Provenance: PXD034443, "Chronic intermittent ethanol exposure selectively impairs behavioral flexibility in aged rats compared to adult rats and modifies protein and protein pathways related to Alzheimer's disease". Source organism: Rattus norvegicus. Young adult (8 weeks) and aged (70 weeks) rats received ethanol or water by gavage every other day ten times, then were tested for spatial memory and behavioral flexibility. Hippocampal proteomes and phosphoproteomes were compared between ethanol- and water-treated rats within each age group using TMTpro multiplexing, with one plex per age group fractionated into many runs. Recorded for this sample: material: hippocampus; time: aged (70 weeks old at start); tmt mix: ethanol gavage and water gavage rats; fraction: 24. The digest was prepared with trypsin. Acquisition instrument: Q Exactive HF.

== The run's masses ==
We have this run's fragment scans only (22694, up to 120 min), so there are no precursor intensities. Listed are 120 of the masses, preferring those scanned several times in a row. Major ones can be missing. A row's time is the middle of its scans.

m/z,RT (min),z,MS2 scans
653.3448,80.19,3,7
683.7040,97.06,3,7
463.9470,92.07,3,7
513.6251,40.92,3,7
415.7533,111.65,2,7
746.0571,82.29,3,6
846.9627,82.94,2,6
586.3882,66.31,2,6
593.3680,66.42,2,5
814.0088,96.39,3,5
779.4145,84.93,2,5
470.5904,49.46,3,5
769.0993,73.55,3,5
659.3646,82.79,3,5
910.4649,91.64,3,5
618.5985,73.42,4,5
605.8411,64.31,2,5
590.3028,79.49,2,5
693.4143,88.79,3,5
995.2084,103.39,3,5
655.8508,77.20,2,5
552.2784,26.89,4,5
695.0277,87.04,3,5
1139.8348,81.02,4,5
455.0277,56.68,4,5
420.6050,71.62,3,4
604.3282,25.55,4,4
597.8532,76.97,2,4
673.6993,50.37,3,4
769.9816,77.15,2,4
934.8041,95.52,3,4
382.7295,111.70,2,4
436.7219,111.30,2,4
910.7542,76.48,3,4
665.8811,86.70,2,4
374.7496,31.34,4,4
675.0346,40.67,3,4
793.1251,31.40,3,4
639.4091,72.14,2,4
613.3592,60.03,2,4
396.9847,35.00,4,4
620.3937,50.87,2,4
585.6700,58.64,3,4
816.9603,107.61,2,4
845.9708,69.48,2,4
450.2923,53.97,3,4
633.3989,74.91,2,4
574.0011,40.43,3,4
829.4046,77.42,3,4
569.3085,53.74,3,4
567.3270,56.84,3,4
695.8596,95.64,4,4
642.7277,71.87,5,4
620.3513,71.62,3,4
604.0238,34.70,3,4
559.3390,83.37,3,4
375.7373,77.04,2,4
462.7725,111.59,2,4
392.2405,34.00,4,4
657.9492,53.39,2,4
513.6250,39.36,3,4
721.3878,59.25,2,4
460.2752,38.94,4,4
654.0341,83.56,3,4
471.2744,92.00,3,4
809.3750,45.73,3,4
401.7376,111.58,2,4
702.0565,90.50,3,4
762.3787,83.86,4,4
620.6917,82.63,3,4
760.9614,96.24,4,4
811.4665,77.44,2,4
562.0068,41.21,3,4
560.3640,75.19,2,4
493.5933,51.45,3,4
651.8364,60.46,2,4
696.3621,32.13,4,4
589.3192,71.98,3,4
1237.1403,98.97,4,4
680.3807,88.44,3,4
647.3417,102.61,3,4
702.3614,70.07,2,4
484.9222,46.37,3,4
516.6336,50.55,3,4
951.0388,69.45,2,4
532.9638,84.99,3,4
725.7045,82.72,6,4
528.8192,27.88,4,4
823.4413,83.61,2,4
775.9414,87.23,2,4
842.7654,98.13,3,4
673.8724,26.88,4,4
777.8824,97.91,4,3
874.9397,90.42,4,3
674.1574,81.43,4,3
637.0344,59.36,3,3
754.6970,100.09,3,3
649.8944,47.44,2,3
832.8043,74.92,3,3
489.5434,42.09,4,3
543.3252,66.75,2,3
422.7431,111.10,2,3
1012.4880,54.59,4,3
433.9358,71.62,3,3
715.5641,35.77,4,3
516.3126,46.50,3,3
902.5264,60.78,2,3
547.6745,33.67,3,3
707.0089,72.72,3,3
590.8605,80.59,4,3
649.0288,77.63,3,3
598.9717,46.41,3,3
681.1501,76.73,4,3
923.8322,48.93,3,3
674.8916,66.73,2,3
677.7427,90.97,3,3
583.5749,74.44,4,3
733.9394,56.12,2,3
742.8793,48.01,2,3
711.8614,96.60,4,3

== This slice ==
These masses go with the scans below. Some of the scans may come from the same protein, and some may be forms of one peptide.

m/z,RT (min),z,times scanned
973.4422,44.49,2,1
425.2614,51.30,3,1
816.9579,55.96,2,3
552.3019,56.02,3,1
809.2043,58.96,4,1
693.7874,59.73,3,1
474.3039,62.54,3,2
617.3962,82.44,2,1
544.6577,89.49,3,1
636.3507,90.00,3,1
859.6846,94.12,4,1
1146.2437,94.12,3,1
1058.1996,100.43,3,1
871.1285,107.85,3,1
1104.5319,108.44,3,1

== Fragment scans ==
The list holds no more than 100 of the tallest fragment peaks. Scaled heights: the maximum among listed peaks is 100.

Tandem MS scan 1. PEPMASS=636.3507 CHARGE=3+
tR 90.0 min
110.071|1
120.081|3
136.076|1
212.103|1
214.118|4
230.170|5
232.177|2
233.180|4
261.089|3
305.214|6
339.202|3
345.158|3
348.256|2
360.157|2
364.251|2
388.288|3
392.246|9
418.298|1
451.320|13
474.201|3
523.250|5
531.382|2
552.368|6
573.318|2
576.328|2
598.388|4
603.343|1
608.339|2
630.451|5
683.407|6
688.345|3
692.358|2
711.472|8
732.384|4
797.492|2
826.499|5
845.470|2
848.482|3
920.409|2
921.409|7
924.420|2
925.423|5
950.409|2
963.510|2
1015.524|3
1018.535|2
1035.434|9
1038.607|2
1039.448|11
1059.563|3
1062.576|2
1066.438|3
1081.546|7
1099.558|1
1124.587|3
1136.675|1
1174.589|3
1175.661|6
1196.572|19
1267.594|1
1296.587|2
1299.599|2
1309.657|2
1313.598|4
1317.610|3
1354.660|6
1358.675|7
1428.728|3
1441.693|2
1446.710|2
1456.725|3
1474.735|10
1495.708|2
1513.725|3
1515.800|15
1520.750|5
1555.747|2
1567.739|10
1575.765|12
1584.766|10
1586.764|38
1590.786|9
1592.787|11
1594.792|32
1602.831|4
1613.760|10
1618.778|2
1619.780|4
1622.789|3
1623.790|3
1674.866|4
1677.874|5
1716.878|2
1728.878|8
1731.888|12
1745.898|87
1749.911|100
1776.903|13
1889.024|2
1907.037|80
Top candidate: [TMTpro]-SPNELVDDLFK[TMTpro] + a sodium ion in place of a proton (+21.982 Da) (site open) (prob. 40%); other (prob. 60%)
Source protein: NSFL1 cofactor p47 (Nsfl1c, O35987), if the peptide is right
Peak annotations: 120.08 immonium F, 305.21 tag ion, 364.25 a1, 392.25 b1, 451.32 y1, 598.39 y2, 603.34 b3, 711.47 y3, 732.38 b4, 826.50 y4, 845.47 b5, 963.51 y5, 1062.58 y6, 1081.55 b7, 1175.66 y7, 1196.57 b8, 1309.66 b9, 1428.73 a10, 1456.73 b10, 1515.80 y10, 1907.04 precursor

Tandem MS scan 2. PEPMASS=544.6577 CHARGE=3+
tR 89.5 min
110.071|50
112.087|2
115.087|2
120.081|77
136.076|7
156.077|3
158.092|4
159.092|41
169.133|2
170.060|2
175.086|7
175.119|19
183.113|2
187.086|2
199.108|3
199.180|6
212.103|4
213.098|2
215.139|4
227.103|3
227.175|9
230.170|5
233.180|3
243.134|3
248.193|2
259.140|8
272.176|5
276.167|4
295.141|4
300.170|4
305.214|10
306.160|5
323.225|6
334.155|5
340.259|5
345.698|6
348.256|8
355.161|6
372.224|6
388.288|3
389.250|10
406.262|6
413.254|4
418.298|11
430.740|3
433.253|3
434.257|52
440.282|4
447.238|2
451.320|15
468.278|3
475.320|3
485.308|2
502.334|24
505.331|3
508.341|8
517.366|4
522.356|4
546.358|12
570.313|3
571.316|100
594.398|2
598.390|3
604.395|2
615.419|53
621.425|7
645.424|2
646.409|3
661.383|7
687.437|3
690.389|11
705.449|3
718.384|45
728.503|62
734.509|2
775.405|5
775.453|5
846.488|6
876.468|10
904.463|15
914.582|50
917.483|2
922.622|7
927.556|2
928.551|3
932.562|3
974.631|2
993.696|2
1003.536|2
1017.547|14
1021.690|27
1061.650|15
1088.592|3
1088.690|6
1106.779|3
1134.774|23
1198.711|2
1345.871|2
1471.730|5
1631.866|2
Top candidate: [TMTpro]-EHFWLLLLTR (prob. 99%)
Source protein: Protein spinster homolog 1 (Spns1, Q2YDU8)
Peak annotations: 110.07 immonium H, 112.09 immonium R-NH3, 120.08 immonium F, 158.09 y1-NH3, 159.09 immonium W, 175.12 y1, 199.18 internal LL-CO, 215.14 internal LT, 227.18 internal LL, 259.14 y2-NH3, 272.18 internal WL-CO, 276.17 y2, 300.17 internal WL, 305.21 tag ion, 306.16 internal FW-CO, 334.16 internal FW, 340.26 internal LLL, 372.22 y3-NH3, 389.25 y3, 406.26 a1, 413.25 internal WLL, 434.26 b1, 447.24 internal FWL, 485.31 y4-NH3, 502.33 y4, 571.32 b2, 598.39 y5-NH3, 615.42 y5, 690.39 a3, 718.38 b3, 728.50 y6, 876.47 a4, 904.46 b4, 914.58 y7, 1017.55 b5, 1061.65 y8, 1198.71 y9

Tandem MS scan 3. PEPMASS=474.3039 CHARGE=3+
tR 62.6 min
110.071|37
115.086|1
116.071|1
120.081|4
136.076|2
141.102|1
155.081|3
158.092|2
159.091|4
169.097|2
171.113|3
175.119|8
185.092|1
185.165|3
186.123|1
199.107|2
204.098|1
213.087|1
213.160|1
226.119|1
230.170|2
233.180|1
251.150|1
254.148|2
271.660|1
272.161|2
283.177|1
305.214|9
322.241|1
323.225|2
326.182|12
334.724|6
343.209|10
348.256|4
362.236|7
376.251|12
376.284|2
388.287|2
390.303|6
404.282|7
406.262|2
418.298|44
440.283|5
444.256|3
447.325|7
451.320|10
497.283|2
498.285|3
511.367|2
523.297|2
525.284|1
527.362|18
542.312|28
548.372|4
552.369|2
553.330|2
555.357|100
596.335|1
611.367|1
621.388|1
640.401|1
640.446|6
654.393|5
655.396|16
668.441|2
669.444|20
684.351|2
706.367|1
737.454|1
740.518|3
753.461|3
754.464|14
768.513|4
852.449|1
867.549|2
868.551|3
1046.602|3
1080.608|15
Top candidate: [TMTpro]-LHLVLPTPAR (prob. 99%)
Source protein: RCG31229 (Tmem278, A6IUS3)
Peak annotations: 110.07 immonium H, 141.10 internal PA-CO, 158.09 y1-NH3, 169.10 internal PA, 171.11 internal PT-CO, 175.12 y1, 185.17 internal LV-CO, 199.11 internal PT, 213.16 internal LV, 251.15 internal HL, 305.21 tag ion, 326.18 y3-NH3, 334.72 b3++, 343.21 y3, 390.30 a1, 418.30 b1, 444.26 y4, 523.30 y5-H2O, 527.36 a2, 555.36 b2, 640.45 a3, 654.39 y6, 668.44 b3, 753.46 y7

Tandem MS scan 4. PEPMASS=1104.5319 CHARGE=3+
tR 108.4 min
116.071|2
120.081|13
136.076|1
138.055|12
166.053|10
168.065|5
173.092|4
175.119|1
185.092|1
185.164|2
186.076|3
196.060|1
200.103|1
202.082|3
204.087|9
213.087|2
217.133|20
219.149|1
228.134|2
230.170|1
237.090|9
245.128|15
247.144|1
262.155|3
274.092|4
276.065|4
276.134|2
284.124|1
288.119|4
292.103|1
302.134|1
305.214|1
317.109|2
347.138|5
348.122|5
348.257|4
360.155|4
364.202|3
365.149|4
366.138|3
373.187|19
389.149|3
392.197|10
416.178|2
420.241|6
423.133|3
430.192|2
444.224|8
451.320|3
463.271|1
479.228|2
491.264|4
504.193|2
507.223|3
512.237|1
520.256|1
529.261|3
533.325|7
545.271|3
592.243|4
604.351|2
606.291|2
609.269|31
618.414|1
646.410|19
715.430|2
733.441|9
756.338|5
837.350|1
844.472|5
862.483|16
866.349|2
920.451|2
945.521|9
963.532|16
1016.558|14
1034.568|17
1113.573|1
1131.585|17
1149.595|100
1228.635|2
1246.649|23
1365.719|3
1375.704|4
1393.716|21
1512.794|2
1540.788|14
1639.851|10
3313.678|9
Top candidate: [TMTpro]-DLLSETADPFFVLNSDVIC[Carbamidomethyl]DFPFQAM[Oxidation] (prob. 99%)
Source protein: Mannose-1-phosphate guanylyltransferase catalytic subunit beta (Gmppb, A6I329)
Peak annotations: 120.08 immonium F, 166.05 y1, 173.09 y2-CH4SO, 185.09 internal DP-CO, 200.10 internal QA, 202.08 internal NS, 213.09 internal DP, 217.13 internal PF-CO, 219.15 internal FV-CO, 228.13 internal LN, 237.09 y2, 245.13 internal PF, 247.14 internal FV, 276.07 internal C[Carbamidomethyl]D, 276.13 internal FQ, 284.12 internal ADP, 288.12 internal TAD, 302.13 internal ETA, 305.21 tag ion, 317.11 internal NSD, 347.14 y3-H2O, 348.12 y3-NH3, 360.16 internal DPF, 365.15 y3, 373.19 internal PFQ, 389.15 internal IC[Carbamidomethyl]D, 392.20 internal PFF, 416.18 internal NSDV, 420.24 b1, 423.13 internal C[Carbamidomethyl]DF, 430.19 internal LNSD, 444.22 internal PFQA, 491.26 internal PFFV, 507.22 internal DPFF, 520.26 internal FPFQ, 533.33 b2, 545.27 y5-CH4SO, 592.24 y5-NH3, 604.35 internal PFFVL, 609.27 y5, 618.41 a3, 646.41 b3, 715.43 b4-H2O, 733.44 b4, 756.34 y6, 844.47 b5-H2O, 862.48 b5, 945.52 b6-H2O, 963.53 b6, 1016.56 b7-H2O, 1034.57 b7, 1131.59 b8-H2O, 1149.60 b8, 1228.64 b9-H2O, 1246.65 b9, 1365.72 a10, 1375.70 b10-H2O, 1393.72 b10, 1512.79 a11, 1540.79 b11, 1639.85 b12

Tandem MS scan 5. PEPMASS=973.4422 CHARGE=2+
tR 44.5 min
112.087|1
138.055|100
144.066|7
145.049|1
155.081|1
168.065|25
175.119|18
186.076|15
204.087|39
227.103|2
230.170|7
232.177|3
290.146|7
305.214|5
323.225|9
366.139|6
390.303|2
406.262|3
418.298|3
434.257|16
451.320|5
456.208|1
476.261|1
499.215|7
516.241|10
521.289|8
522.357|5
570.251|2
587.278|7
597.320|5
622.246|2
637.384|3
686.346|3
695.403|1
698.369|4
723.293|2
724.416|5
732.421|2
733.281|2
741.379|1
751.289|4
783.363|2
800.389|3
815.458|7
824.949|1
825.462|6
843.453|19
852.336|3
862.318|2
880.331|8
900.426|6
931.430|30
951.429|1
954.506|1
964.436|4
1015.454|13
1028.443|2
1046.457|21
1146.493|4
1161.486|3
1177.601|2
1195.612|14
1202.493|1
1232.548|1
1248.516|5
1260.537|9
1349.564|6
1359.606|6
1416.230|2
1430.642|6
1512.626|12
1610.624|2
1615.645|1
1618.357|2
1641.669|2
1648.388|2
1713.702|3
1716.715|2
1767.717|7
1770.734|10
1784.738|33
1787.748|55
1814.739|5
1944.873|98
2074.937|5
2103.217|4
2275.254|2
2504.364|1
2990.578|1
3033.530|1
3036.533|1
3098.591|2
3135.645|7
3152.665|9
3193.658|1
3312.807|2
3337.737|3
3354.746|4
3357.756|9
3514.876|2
Top candidate: [TMTpro]-EYTSDDMNVAPEDR (prob. 99%)
Source protein: Brefeldin A-inhibited guanine nucleotide-exchange protein 1 (Arfgef1, D4A631)
Peak annotations: 112.09 immonium R-NH3, 175.12 y1, 290.15 y2, 305.21 tag ion, 406.26 a1, 434.26 b1, 499.22 y4-NH3, 516.24 y4, 570.25 y5-NH3, 587.28 y5, 597.32 b2, 686.35 y6, 698.37 b3, 783.36 y7-NH3, 800.39 y7, 900.43 b5, 931.43 y8, 964.44 precursor-H2O++, 1015.45 b6, 1028.44 y9-H2O, 1046.46 y9, 1146.49 b7, 1161.49 y10, 1232.55 a8, 1248.52 y11, 1260.54 b8, 1349.56 y12, 1359.61 b9, 1430.64 b10, 1512.63 y13

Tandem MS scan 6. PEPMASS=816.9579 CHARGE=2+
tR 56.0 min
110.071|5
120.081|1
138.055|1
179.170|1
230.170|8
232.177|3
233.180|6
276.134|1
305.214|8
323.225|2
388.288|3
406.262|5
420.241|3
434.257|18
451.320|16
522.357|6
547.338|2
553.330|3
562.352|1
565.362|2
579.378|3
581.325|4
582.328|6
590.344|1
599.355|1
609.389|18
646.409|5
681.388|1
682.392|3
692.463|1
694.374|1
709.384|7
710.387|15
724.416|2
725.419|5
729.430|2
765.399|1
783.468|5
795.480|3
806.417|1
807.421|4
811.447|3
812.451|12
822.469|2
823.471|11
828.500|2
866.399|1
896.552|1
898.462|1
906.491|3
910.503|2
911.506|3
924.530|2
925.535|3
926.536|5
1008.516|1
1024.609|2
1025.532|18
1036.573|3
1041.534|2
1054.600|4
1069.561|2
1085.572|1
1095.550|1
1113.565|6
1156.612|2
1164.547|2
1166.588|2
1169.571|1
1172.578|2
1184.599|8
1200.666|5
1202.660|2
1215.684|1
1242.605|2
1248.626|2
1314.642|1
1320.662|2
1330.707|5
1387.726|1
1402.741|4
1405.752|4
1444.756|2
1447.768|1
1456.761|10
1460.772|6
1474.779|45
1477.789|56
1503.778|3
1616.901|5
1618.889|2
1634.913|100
Top candidate: [TMTpro]-EFQLSDSAK[TMTpro] (prob. 99%)
Source protein: Guanine nucleotide-binding protein subunit alpha-11 (Gna11, Q9JID2)
Peak annotations: 120.08 immonium F, 305.21 tag ion, 406.26 a1, 434.26 b1, 451.32 y1, 522.36 y2, 553.33 a2, 581.33 b2, 609.39 y3, 681.39 a3, 709.38 b3, 724.42 y4, 811.45 y5, 822.47 b4, 924.53 y6

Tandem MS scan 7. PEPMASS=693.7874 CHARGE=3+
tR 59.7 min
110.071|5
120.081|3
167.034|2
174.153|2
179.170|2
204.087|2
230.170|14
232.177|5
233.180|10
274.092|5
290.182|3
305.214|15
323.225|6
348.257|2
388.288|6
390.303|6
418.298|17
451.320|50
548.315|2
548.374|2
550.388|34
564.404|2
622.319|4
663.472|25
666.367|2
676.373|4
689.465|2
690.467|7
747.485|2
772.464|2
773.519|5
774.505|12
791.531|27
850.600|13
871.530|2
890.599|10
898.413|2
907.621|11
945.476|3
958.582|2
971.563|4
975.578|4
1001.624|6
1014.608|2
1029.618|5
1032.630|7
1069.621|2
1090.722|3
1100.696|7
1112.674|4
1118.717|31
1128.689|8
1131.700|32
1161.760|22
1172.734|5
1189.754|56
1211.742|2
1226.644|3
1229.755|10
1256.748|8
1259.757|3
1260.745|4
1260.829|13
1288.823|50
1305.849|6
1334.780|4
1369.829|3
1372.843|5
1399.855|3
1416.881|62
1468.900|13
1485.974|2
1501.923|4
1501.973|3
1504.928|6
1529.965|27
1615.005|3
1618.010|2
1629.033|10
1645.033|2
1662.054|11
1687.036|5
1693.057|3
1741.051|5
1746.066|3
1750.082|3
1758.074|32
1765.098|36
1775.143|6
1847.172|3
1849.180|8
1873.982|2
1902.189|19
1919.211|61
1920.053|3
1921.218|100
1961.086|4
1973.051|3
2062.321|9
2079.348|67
Top candidate: [TMTpro]-IK[TMTpro]GPNAVQLVK[TMTpro] (prob. 99%)
Source protein: E3 ubiquitin-protein ligase HUWE1 (Huwe1, P51593)
Peak annotations: 305.21 tag ion, 390.30 a1, 418.30 b1, 451.32 y1, 550.39 y2, 663.47 y3, 773.52 y4-H2O, 774.51 y4-NH3, 791.53 y4, 850.60 b2, 890.60 y5, 907.62 b3, 1090.72 a5, 1118.72 b5, 1161.76 a6, 1172.73 y8, 1189.75 b6, 1229.76 y9, 1260.83 a7, 1288.82 b7, 1399.86 b8-NH3, 1416.88 b8, 1501.97 a9, 1529.97 b9, 1629.03 b10, 1645.03 y10-NH3, 1662.05 y10, 2079.35 precursor

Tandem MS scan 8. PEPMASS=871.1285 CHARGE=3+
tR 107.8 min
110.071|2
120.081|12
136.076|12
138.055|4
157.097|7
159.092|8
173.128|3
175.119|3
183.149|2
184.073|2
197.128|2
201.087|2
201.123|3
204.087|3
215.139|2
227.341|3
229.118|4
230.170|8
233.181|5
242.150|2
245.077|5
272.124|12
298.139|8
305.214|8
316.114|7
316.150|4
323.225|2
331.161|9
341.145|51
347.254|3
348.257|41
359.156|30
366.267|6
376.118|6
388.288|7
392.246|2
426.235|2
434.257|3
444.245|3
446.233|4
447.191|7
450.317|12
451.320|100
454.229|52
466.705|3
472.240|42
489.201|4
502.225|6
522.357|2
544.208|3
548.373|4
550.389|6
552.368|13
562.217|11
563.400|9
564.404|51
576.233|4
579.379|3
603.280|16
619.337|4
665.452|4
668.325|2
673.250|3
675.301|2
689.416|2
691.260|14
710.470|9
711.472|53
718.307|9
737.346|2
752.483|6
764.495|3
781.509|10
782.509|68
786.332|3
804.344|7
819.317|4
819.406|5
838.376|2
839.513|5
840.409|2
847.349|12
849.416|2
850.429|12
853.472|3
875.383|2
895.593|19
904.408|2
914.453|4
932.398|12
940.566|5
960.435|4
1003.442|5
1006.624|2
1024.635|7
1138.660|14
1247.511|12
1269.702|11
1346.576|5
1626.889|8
Top candidate: [TMTpro]-EM[Oxidation]SC[Trioxidation]IAEDVIIVTSSLTK[TMTpro] (prob. 90%)
Source protein: Coatomer subunit gamma-1 (Copg1, Q4AEF8)
Peak annotations: 305.21 tag ion, 434.26 b1, 451.32 y1, 552.37 y2, 665.45 y3, 668.33 b3, 752.48 y4, 819.32 b4, 839.51 y5, 904.41 a5, 932.40 b5, 940.57 y6, 1003.44 b6, 1247.51 b8, 1346.58 b9

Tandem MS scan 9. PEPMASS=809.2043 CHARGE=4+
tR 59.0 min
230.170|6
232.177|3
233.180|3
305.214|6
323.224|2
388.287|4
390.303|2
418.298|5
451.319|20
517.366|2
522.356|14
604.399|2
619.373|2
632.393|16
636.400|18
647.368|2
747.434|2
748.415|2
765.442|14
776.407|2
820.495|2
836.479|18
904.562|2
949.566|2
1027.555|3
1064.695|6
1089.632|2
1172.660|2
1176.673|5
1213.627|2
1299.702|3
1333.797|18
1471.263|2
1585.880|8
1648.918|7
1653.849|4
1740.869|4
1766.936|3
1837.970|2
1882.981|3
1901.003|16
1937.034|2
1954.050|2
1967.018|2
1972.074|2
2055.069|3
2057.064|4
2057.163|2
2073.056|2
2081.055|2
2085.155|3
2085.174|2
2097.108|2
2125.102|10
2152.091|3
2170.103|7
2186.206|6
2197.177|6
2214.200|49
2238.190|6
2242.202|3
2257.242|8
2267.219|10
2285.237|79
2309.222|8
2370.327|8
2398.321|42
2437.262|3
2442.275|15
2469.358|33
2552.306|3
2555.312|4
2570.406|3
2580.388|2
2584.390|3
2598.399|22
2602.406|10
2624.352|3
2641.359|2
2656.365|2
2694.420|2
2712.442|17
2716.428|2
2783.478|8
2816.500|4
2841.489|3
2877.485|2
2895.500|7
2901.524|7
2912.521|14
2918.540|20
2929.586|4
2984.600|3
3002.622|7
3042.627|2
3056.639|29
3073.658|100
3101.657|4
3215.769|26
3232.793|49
Top candidate: [TMTpro]-IVDK[TMTpro]PGDHDRETLEAIAENAK[TMTpro] (prob. 99%)
Source protein: CCA tRNA nucleotidyltransferase 1, mitochondrial (Trnt1, Q4VBH2)
Peak annotations: 305.21 tag ion, 390.30 a1, 418.30 b1, 451.32 y1, 517.37 b2, 522.36 y2, 604.40 a3, 619.37 y3-NH3, 632.39 b3, 636.40 y3, 747.43 y4-H2O, 748.42 y4-NH3, 765.44 y4, 836.48 y5, 949.57 y6, 1064.70 b4, 1299.70 b18++, 1333.80 b7, 1585.88 b9, 1648.92 y12, 1882.98 y14-H2O, 1901.00 y14, 1954.05 b12-H2O, 1972.07 b12, 2057.16 a13, 2073.06 y16, 2085.16 b13, 2152.09 y17-H2O, 2170.10 y17, 2186.21 a14, 2197.18 b14-NH3, 2214.20 b14, 2257.24 a15, 2267.22 b15-H2O, 2285.24 b15, 2370.33 a16, 2398.32 b16, 2469.36 b17, 2570.41 a18, 2580.39 b18-H2O, 2584.39 y18-H2O, 2598.40 b18, 2602.41 y18, 2694.42 b19-H2O, 2712.44 b19, 2783.48 b20, 2816.50 y20

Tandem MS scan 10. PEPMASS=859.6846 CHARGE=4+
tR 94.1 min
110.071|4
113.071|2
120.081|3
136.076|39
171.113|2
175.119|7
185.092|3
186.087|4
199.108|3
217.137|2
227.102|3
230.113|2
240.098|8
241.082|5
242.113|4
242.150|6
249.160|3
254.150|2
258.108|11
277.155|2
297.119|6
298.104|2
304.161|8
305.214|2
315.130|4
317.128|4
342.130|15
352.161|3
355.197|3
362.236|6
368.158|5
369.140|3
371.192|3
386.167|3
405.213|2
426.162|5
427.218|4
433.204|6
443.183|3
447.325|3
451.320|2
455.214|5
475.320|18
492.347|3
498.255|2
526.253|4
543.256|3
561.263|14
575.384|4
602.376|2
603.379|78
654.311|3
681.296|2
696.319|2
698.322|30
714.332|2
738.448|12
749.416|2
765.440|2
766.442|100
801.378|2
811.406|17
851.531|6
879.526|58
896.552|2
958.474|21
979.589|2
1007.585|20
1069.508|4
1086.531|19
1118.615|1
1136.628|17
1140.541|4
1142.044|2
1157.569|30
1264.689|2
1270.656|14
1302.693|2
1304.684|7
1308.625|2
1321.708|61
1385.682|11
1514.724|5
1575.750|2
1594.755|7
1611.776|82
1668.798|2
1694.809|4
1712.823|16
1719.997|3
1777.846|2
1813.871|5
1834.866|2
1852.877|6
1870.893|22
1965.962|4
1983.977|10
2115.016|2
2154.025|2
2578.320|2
Top candidate: [TMTpro]-GIQYLQEQGMLGTTPEDIAQFLHQEER (prob. 99%)
Source protein: Brefeldin A-inhibited guanine nucleotide-exchange protein 1 (Arfgef1, D4A631)
Peak annotations: 110.07 immonium H, 120.08 immonium F, 136.08 immonium Y, 171.11 internal LG, 175.12 y1, 186.09 internal QG, 199.11 internal TP, 227.10 internal PE, 230.11 internal QE-CO, 240.10 internal QE-H2O, 242.15 internal IQ, 249.16 internal YL-CO, 258.11 internal QE, 277.16 internal YL, 297.12 internal EQG-H2O, 304.16 y2, 305.21 tag ion, 315.13 internal EQG, 317.13 internal QGM, 342.13 internal PED, 362.24 b1, 368.16 internal QEQ-H2O, 371.19 internal LQE, 386.17 internal QEQ, 405.21 internal IQY, 433.20 y3, 447.33 a2, 455.21 internal PEDI, 475.32 b2, 526.25 internal PEDIA, 543.26 y4-H2O, 561.26 y4, 575.38 a3, 603.38 b3, 654.31 internal PEDIAQ, 681.30 y5-NH3, 698.32 y5, 738.45 a4, 749.42 b4-NH3, 766.44 b4, 811.41 y6, 851.53 a5, 879.53 b5, 958.47 y7, 979.59 a6, 1007.59 b6, 1069.51 y8-NH3, 1086.53 y8, 1118.62 b7-H2O, 1136.63 b7, 1140.54 y9-NH3, 1142.04 y20-NH3++, 1157.57 y9, 1264.69 b8, 1270.66 y10, 1304.68 b9-NH3, 1321.71 b9, 1385.68 y11, 1514.72 y12, 1594.76 y13-NH3, 1611.78 y13, 1694.81 y14-H2O, 1712.82 y14, 1813.87 y15, 1852.88 y16-H2O, 1870.89 y16, 1965.96 y17-H2O, 1983.98 y17, 2115.02 y18, 2154.03 y19-H2O

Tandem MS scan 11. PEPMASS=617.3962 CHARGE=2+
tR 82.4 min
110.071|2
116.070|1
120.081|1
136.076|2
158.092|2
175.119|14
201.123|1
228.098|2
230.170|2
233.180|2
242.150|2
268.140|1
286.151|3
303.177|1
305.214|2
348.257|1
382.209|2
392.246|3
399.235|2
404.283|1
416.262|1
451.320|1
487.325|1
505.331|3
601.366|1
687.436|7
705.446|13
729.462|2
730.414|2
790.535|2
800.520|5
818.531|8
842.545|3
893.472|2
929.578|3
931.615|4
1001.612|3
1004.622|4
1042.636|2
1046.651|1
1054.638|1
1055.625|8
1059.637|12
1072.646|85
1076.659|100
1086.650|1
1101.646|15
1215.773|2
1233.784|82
Top candidate: [TMTpro]-SLLSILQR (prob. 95%); [TMTpro]-SLLSLLQR (prob. 5%)
The I/L forms fit the peaks equally well.
Source protein: E3 ubiquitin-protein ligase HUWE1 (Huwe1, P51593)
Peak annotations for the leading candidate: 158.09 y1-NH3, 175.12 y1, 286.15 y2-NH3, 303.18 y2, 305.21 tag ion, 392.25 b1, 399.24 y3-NH3, 416.26 y3, 505.33 b2, 687.44 b4-H2O, 705.45 b4, 729.46 y6, 790.54 a5, 800.52 b5-H2O, 818.53 b5, 842.55 y7, 931.62 b6, 1233.78 precursor

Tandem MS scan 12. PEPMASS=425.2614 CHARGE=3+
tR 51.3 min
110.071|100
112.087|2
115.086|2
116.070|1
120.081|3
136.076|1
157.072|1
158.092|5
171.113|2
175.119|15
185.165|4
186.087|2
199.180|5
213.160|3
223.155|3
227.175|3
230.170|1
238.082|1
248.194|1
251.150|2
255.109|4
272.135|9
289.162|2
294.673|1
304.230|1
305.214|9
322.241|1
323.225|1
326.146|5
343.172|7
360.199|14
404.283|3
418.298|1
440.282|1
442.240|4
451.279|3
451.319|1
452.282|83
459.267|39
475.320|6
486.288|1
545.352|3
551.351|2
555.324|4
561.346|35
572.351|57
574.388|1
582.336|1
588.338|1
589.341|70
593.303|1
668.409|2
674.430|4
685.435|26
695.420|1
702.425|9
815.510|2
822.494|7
Top candidate: [TMTpro]-FHLLVANR (prob. 99%)
Source protein: Target of myb1 like 2 membrane trafficking protein (Tom1l2, A0A8I5ZT36)
Peak annotations: 110.07 immonium H, 112.09 immonium R-NH3, 120.08 immonium F, 158.09 y1-NH3, 171.11 internal VA, 175.12 y1, 185.17 internal LV-CO, 186.09 internal AN, 199.18 internal LL-CO, 213.16 internal LV, 223.16 internal HL-CO, 227.18 internal LL, 251.15 internal HL, 272.14 y2-NH3, 289.16 y2, 305.21 tag ion, 343.17 y3-NH3, 360.20 y3, 442.24 y4-NH3, 452.28 b1, 459.27 y4, 555.32 y5-NH3, 561.35 a2, 572.35 y5, 589.34 b2, 668.41 y6-NH3, 674.43 a3, 685.44 y6, 702.43 b3, 815.51 b4, 822.49 y7

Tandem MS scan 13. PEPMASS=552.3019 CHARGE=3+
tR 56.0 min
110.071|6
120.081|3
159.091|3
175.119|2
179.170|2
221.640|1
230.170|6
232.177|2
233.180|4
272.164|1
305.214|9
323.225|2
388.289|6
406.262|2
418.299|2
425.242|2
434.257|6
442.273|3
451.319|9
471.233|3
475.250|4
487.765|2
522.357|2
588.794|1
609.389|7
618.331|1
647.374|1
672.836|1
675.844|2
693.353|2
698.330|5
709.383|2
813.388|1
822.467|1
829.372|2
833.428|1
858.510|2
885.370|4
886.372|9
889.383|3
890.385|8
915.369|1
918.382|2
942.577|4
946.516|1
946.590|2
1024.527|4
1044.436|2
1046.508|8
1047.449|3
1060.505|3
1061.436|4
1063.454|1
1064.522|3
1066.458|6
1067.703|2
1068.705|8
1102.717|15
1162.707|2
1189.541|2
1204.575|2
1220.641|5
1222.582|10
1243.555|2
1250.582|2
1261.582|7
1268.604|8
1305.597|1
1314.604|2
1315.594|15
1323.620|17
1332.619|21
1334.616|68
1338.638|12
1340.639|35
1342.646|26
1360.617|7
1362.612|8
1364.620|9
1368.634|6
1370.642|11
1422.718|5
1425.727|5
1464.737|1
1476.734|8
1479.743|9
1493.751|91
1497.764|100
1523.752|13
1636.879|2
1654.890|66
Top candidate: [TMTpro]-EFQLSDSAK[TMTpro] with a sodium ion in place of a proton (+21.982 Da); the site is not settled (prob. 40%); other (prob. 60%)
Source protein: Guanine nucleotide-binding protein subunit alpha-11 (Gna11, Q9JID2), if the peptide is right
Peak annotations: 120.08 immonium F, 305.21 tag ion, 406.26 a1, 434.26 b1, 451.32 y1, 522.36 y2, 609.39 y3, 709.38 b3, 822.47 b4, 833.43 y5, 946.52 y6, 1046.51 b6, 1204.58 b8, 1654.89 precursor

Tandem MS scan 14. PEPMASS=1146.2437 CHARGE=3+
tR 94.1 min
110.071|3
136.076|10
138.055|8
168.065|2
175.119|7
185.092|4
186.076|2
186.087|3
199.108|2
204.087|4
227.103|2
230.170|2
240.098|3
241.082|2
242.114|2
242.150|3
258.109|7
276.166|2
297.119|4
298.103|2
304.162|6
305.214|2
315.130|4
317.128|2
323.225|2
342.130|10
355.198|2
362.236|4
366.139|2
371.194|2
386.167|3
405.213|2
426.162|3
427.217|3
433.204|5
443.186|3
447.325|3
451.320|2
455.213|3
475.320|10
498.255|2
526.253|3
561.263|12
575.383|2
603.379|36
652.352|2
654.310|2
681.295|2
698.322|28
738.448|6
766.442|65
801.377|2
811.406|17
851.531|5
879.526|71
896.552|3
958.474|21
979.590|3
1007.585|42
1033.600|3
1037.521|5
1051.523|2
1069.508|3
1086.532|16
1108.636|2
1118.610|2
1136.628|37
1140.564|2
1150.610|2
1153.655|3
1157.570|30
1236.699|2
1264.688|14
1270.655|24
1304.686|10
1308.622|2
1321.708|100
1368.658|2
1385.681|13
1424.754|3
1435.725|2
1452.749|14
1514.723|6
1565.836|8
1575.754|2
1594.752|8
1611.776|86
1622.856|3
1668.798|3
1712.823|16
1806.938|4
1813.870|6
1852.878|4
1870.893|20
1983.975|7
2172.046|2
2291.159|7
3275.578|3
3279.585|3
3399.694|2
Top candidate: [TMTpro]-GIQYLQEQGMLGTTPEDIAQFLHQEER via the M+1 peak (prob. 99%)
Source protein: Brefeldin A-inhibited guanine nucleotide-exchange protein 1 (Arfgef1, D4A631)
Peak annotations: 110.07 immonium H, 136.08 immonium Y, 175.12 y1, 186.09 internal QG, 199.11 internal TP, 227.10 internal PE, 240.10 internal QE-H2O, 242.15 internal IQ, 258.11 internal QE, 297.12 internal EQG-H2O, 304.16 y2, 305.21 tag ion, 315.13 internal EQG, 317.13 internal QGM, 342.13 internal PED, 362.24 b1, 371.19 internal LQE, 386.17 internal QEQ, 405.21 internal IQY, 433.20 y3, 443.19 internal QEQG, 447.33 a2, 455.21 internal PEDI, 475.32 b2, 526.25 internal PEDIA, 561.26 y4, 575.38 a3, 603.38 b3, 654.31 internal PEDIAQ, 681.30 y5-NH3, 698.32 y5, 738.45 a4, 766.44 b4, 811.41 y6, 851.53 a5, 879.53 b5, 958.47 y7, 979.59 a6, 1007.59 b6, 1069.51 y8-NH3, 1086.53 y8, 1108.64 a7, 1118.61 b7-H2O, 1136.63 b7, 1157.57 y9, 1236.70 a8, 1264.69 b8, 1270.66 y10, 1304.69 b9-NH3, 1321.71 b9, 1368.66 y11-NH3, 1385.68 y11, 1424.75 a10, 1435.73 b10-NH3, 1452.75 b10, 1514.72 y12, 1565.84 b11, 1594.75 y13-NH3, 1611.78 y13, 1622.86 b12, 1712.82 y14, 1806.94 b14-H2O, 1813.87 y15, 1852.88 y16-H2O, 1870.89 y16, 1983.98 y17, 2172.05 y19

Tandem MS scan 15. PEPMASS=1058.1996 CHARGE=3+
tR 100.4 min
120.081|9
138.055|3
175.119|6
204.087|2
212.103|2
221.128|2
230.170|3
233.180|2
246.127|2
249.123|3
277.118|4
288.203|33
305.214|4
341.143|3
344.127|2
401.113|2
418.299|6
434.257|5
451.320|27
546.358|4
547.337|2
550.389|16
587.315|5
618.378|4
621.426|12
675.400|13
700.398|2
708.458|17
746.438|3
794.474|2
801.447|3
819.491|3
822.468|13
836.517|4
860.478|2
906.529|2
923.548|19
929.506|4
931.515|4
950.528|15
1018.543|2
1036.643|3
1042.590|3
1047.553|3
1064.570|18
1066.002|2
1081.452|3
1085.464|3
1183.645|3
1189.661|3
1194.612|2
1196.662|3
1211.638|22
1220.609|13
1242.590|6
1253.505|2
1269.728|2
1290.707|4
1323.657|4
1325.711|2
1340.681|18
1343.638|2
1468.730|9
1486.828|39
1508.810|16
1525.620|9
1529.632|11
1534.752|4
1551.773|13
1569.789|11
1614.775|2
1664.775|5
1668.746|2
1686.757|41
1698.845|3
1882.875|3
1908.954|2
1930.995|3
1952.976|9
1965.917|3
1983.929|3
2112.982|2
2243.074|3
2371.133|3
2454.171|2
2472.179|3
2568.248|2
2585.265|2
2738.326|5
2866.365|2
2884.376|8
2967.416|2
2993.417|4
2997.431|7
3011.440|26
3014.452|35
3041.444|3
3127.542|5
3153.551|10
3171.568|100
Top candidate: [TMTpro]-ELAQNASSDTPMDPVTFIQTLPSDLR with a sodium ion in place of a proton (+21.982 Da) (unlocalised) (prob. 90%)
Source protein: E3 ubiquitin-protein ligase HUWE1 (Huwe1, P51593)
Peak annotations: 120.08 immonium F, 175.12 y1, 288.20 y2, 305.21 tag ion, 434.26 b1, 547.34 b2, 587.32 y5, 618.38 b3, 700.40 y6, 746.44 b4, 801.45 y7, 860.48 b5, 929.51 y8, 931.52 b6, 1018.54 b7, 1042.59 y9, 1189.66 y10, 1220.61 b9, 1290.71 y11, 1486.83 y13, 1668.75 b13-H2O, 1686.76 b13, 1882.88 b15, 1952.98 y17, 1965.92 b16-H2O, 1983.93 b16, 2112.98 b17-H2O, 2568.25 b21-H2O

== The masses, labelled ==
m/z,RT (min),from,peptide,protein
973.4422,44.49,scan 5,[TMTpro]-EYTSDDMNVAPEDR,Arfgef1
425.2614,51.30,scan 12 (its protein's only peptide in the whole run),[TMTpro]-FHLLVANR,Tom1l2 (rests on one peptide)
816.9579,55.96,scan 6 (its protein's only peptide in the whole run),[TMTpro]-EFQLSDSAK[TMTpro],Gna11 (rests on one peptide)
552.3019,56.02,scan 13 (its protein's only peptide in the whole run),[TMTpro]-EFQLSDSAK[TMTpro] + a sodium ion in place of a proton (+21.982 Da) (site open) (only a guess),"Gna11, if the peptide is right (rests on one peptide)"
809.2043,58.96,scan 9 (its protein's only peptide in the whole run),[TMTpro]-IVDK[TMTpro]PGDHDRETLEAIAENAK[TMTpro],Trnt1 (rests on one peptide)
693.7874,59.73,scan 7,[TMTpro]-IK[TMTpro]GPNAVQLVK[TMTpro],Huwe1
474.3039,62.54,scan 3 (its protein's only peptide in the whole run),[TMTpro]-LHLVLPTPAR,Tmem278 (rests on one peptide)
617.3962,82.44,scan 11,[TMTpro]-SLLSILQR,Huwe1
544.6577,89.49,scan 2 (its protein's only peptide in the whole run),[TMTpro]-EHFWLLLLTR,Spns1 (rests on one peptide)
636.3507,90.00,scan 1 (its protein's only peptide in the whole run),"[TMTpro]-SPNELVDDLFK[TMTpro] plus a sodium ion in place of a proton (+21.982 Da), site not determined (only a guess)","Nsfl1c, if the peptide is right (rests on one peptide)"
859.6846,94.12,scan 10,[TMTpro]-GIQYLQEQGMLGTTPEDIAQFLHQEER,Arfgef1
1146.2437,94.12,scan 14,[TMTpro]-GIQYLQEQGMLGTTPEDIAQFLHQEER via the M+1 peak,Arfgef1
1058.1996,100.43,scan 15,"[TMTpro]-ELAQNASSDTPMDPVTFIQTLPSDLR plus a sodium ion in place of a proton (+21.982 Da), site not determined",Huwe1
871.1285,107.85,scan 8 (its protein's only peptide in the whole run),[TMTpro]-EM[Oxidation]SC[Trioxidation]IAEDVIIVTSSLTK[TMTpro],Copg1 (rests on one peptide)
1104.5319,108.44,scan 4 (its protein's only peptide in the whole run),[TMTpro]-DLLSETADPFFVLNSDVIC[Carbamidomethyl]DFPFQAM[Oxidation],Gmppb (rests on one peptide)

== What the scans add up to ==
- Scans 5, 10 and 14: 2 peptides of Brefeldin A-inhibited guanine nucleotide-exchange protein 1 (Arfgef1, D4A631). These scans cover residues 713-739 and 1360-1373 of its 1846 residues.
- Scans 7, 11 and 15: 3 peptides of E3 ubiquitin-protein ligase HUWE1 (Huwe1, P51593). These scans cover residues 1992-2002, 3122-3147 and 3302-3309 of its 4454 residues.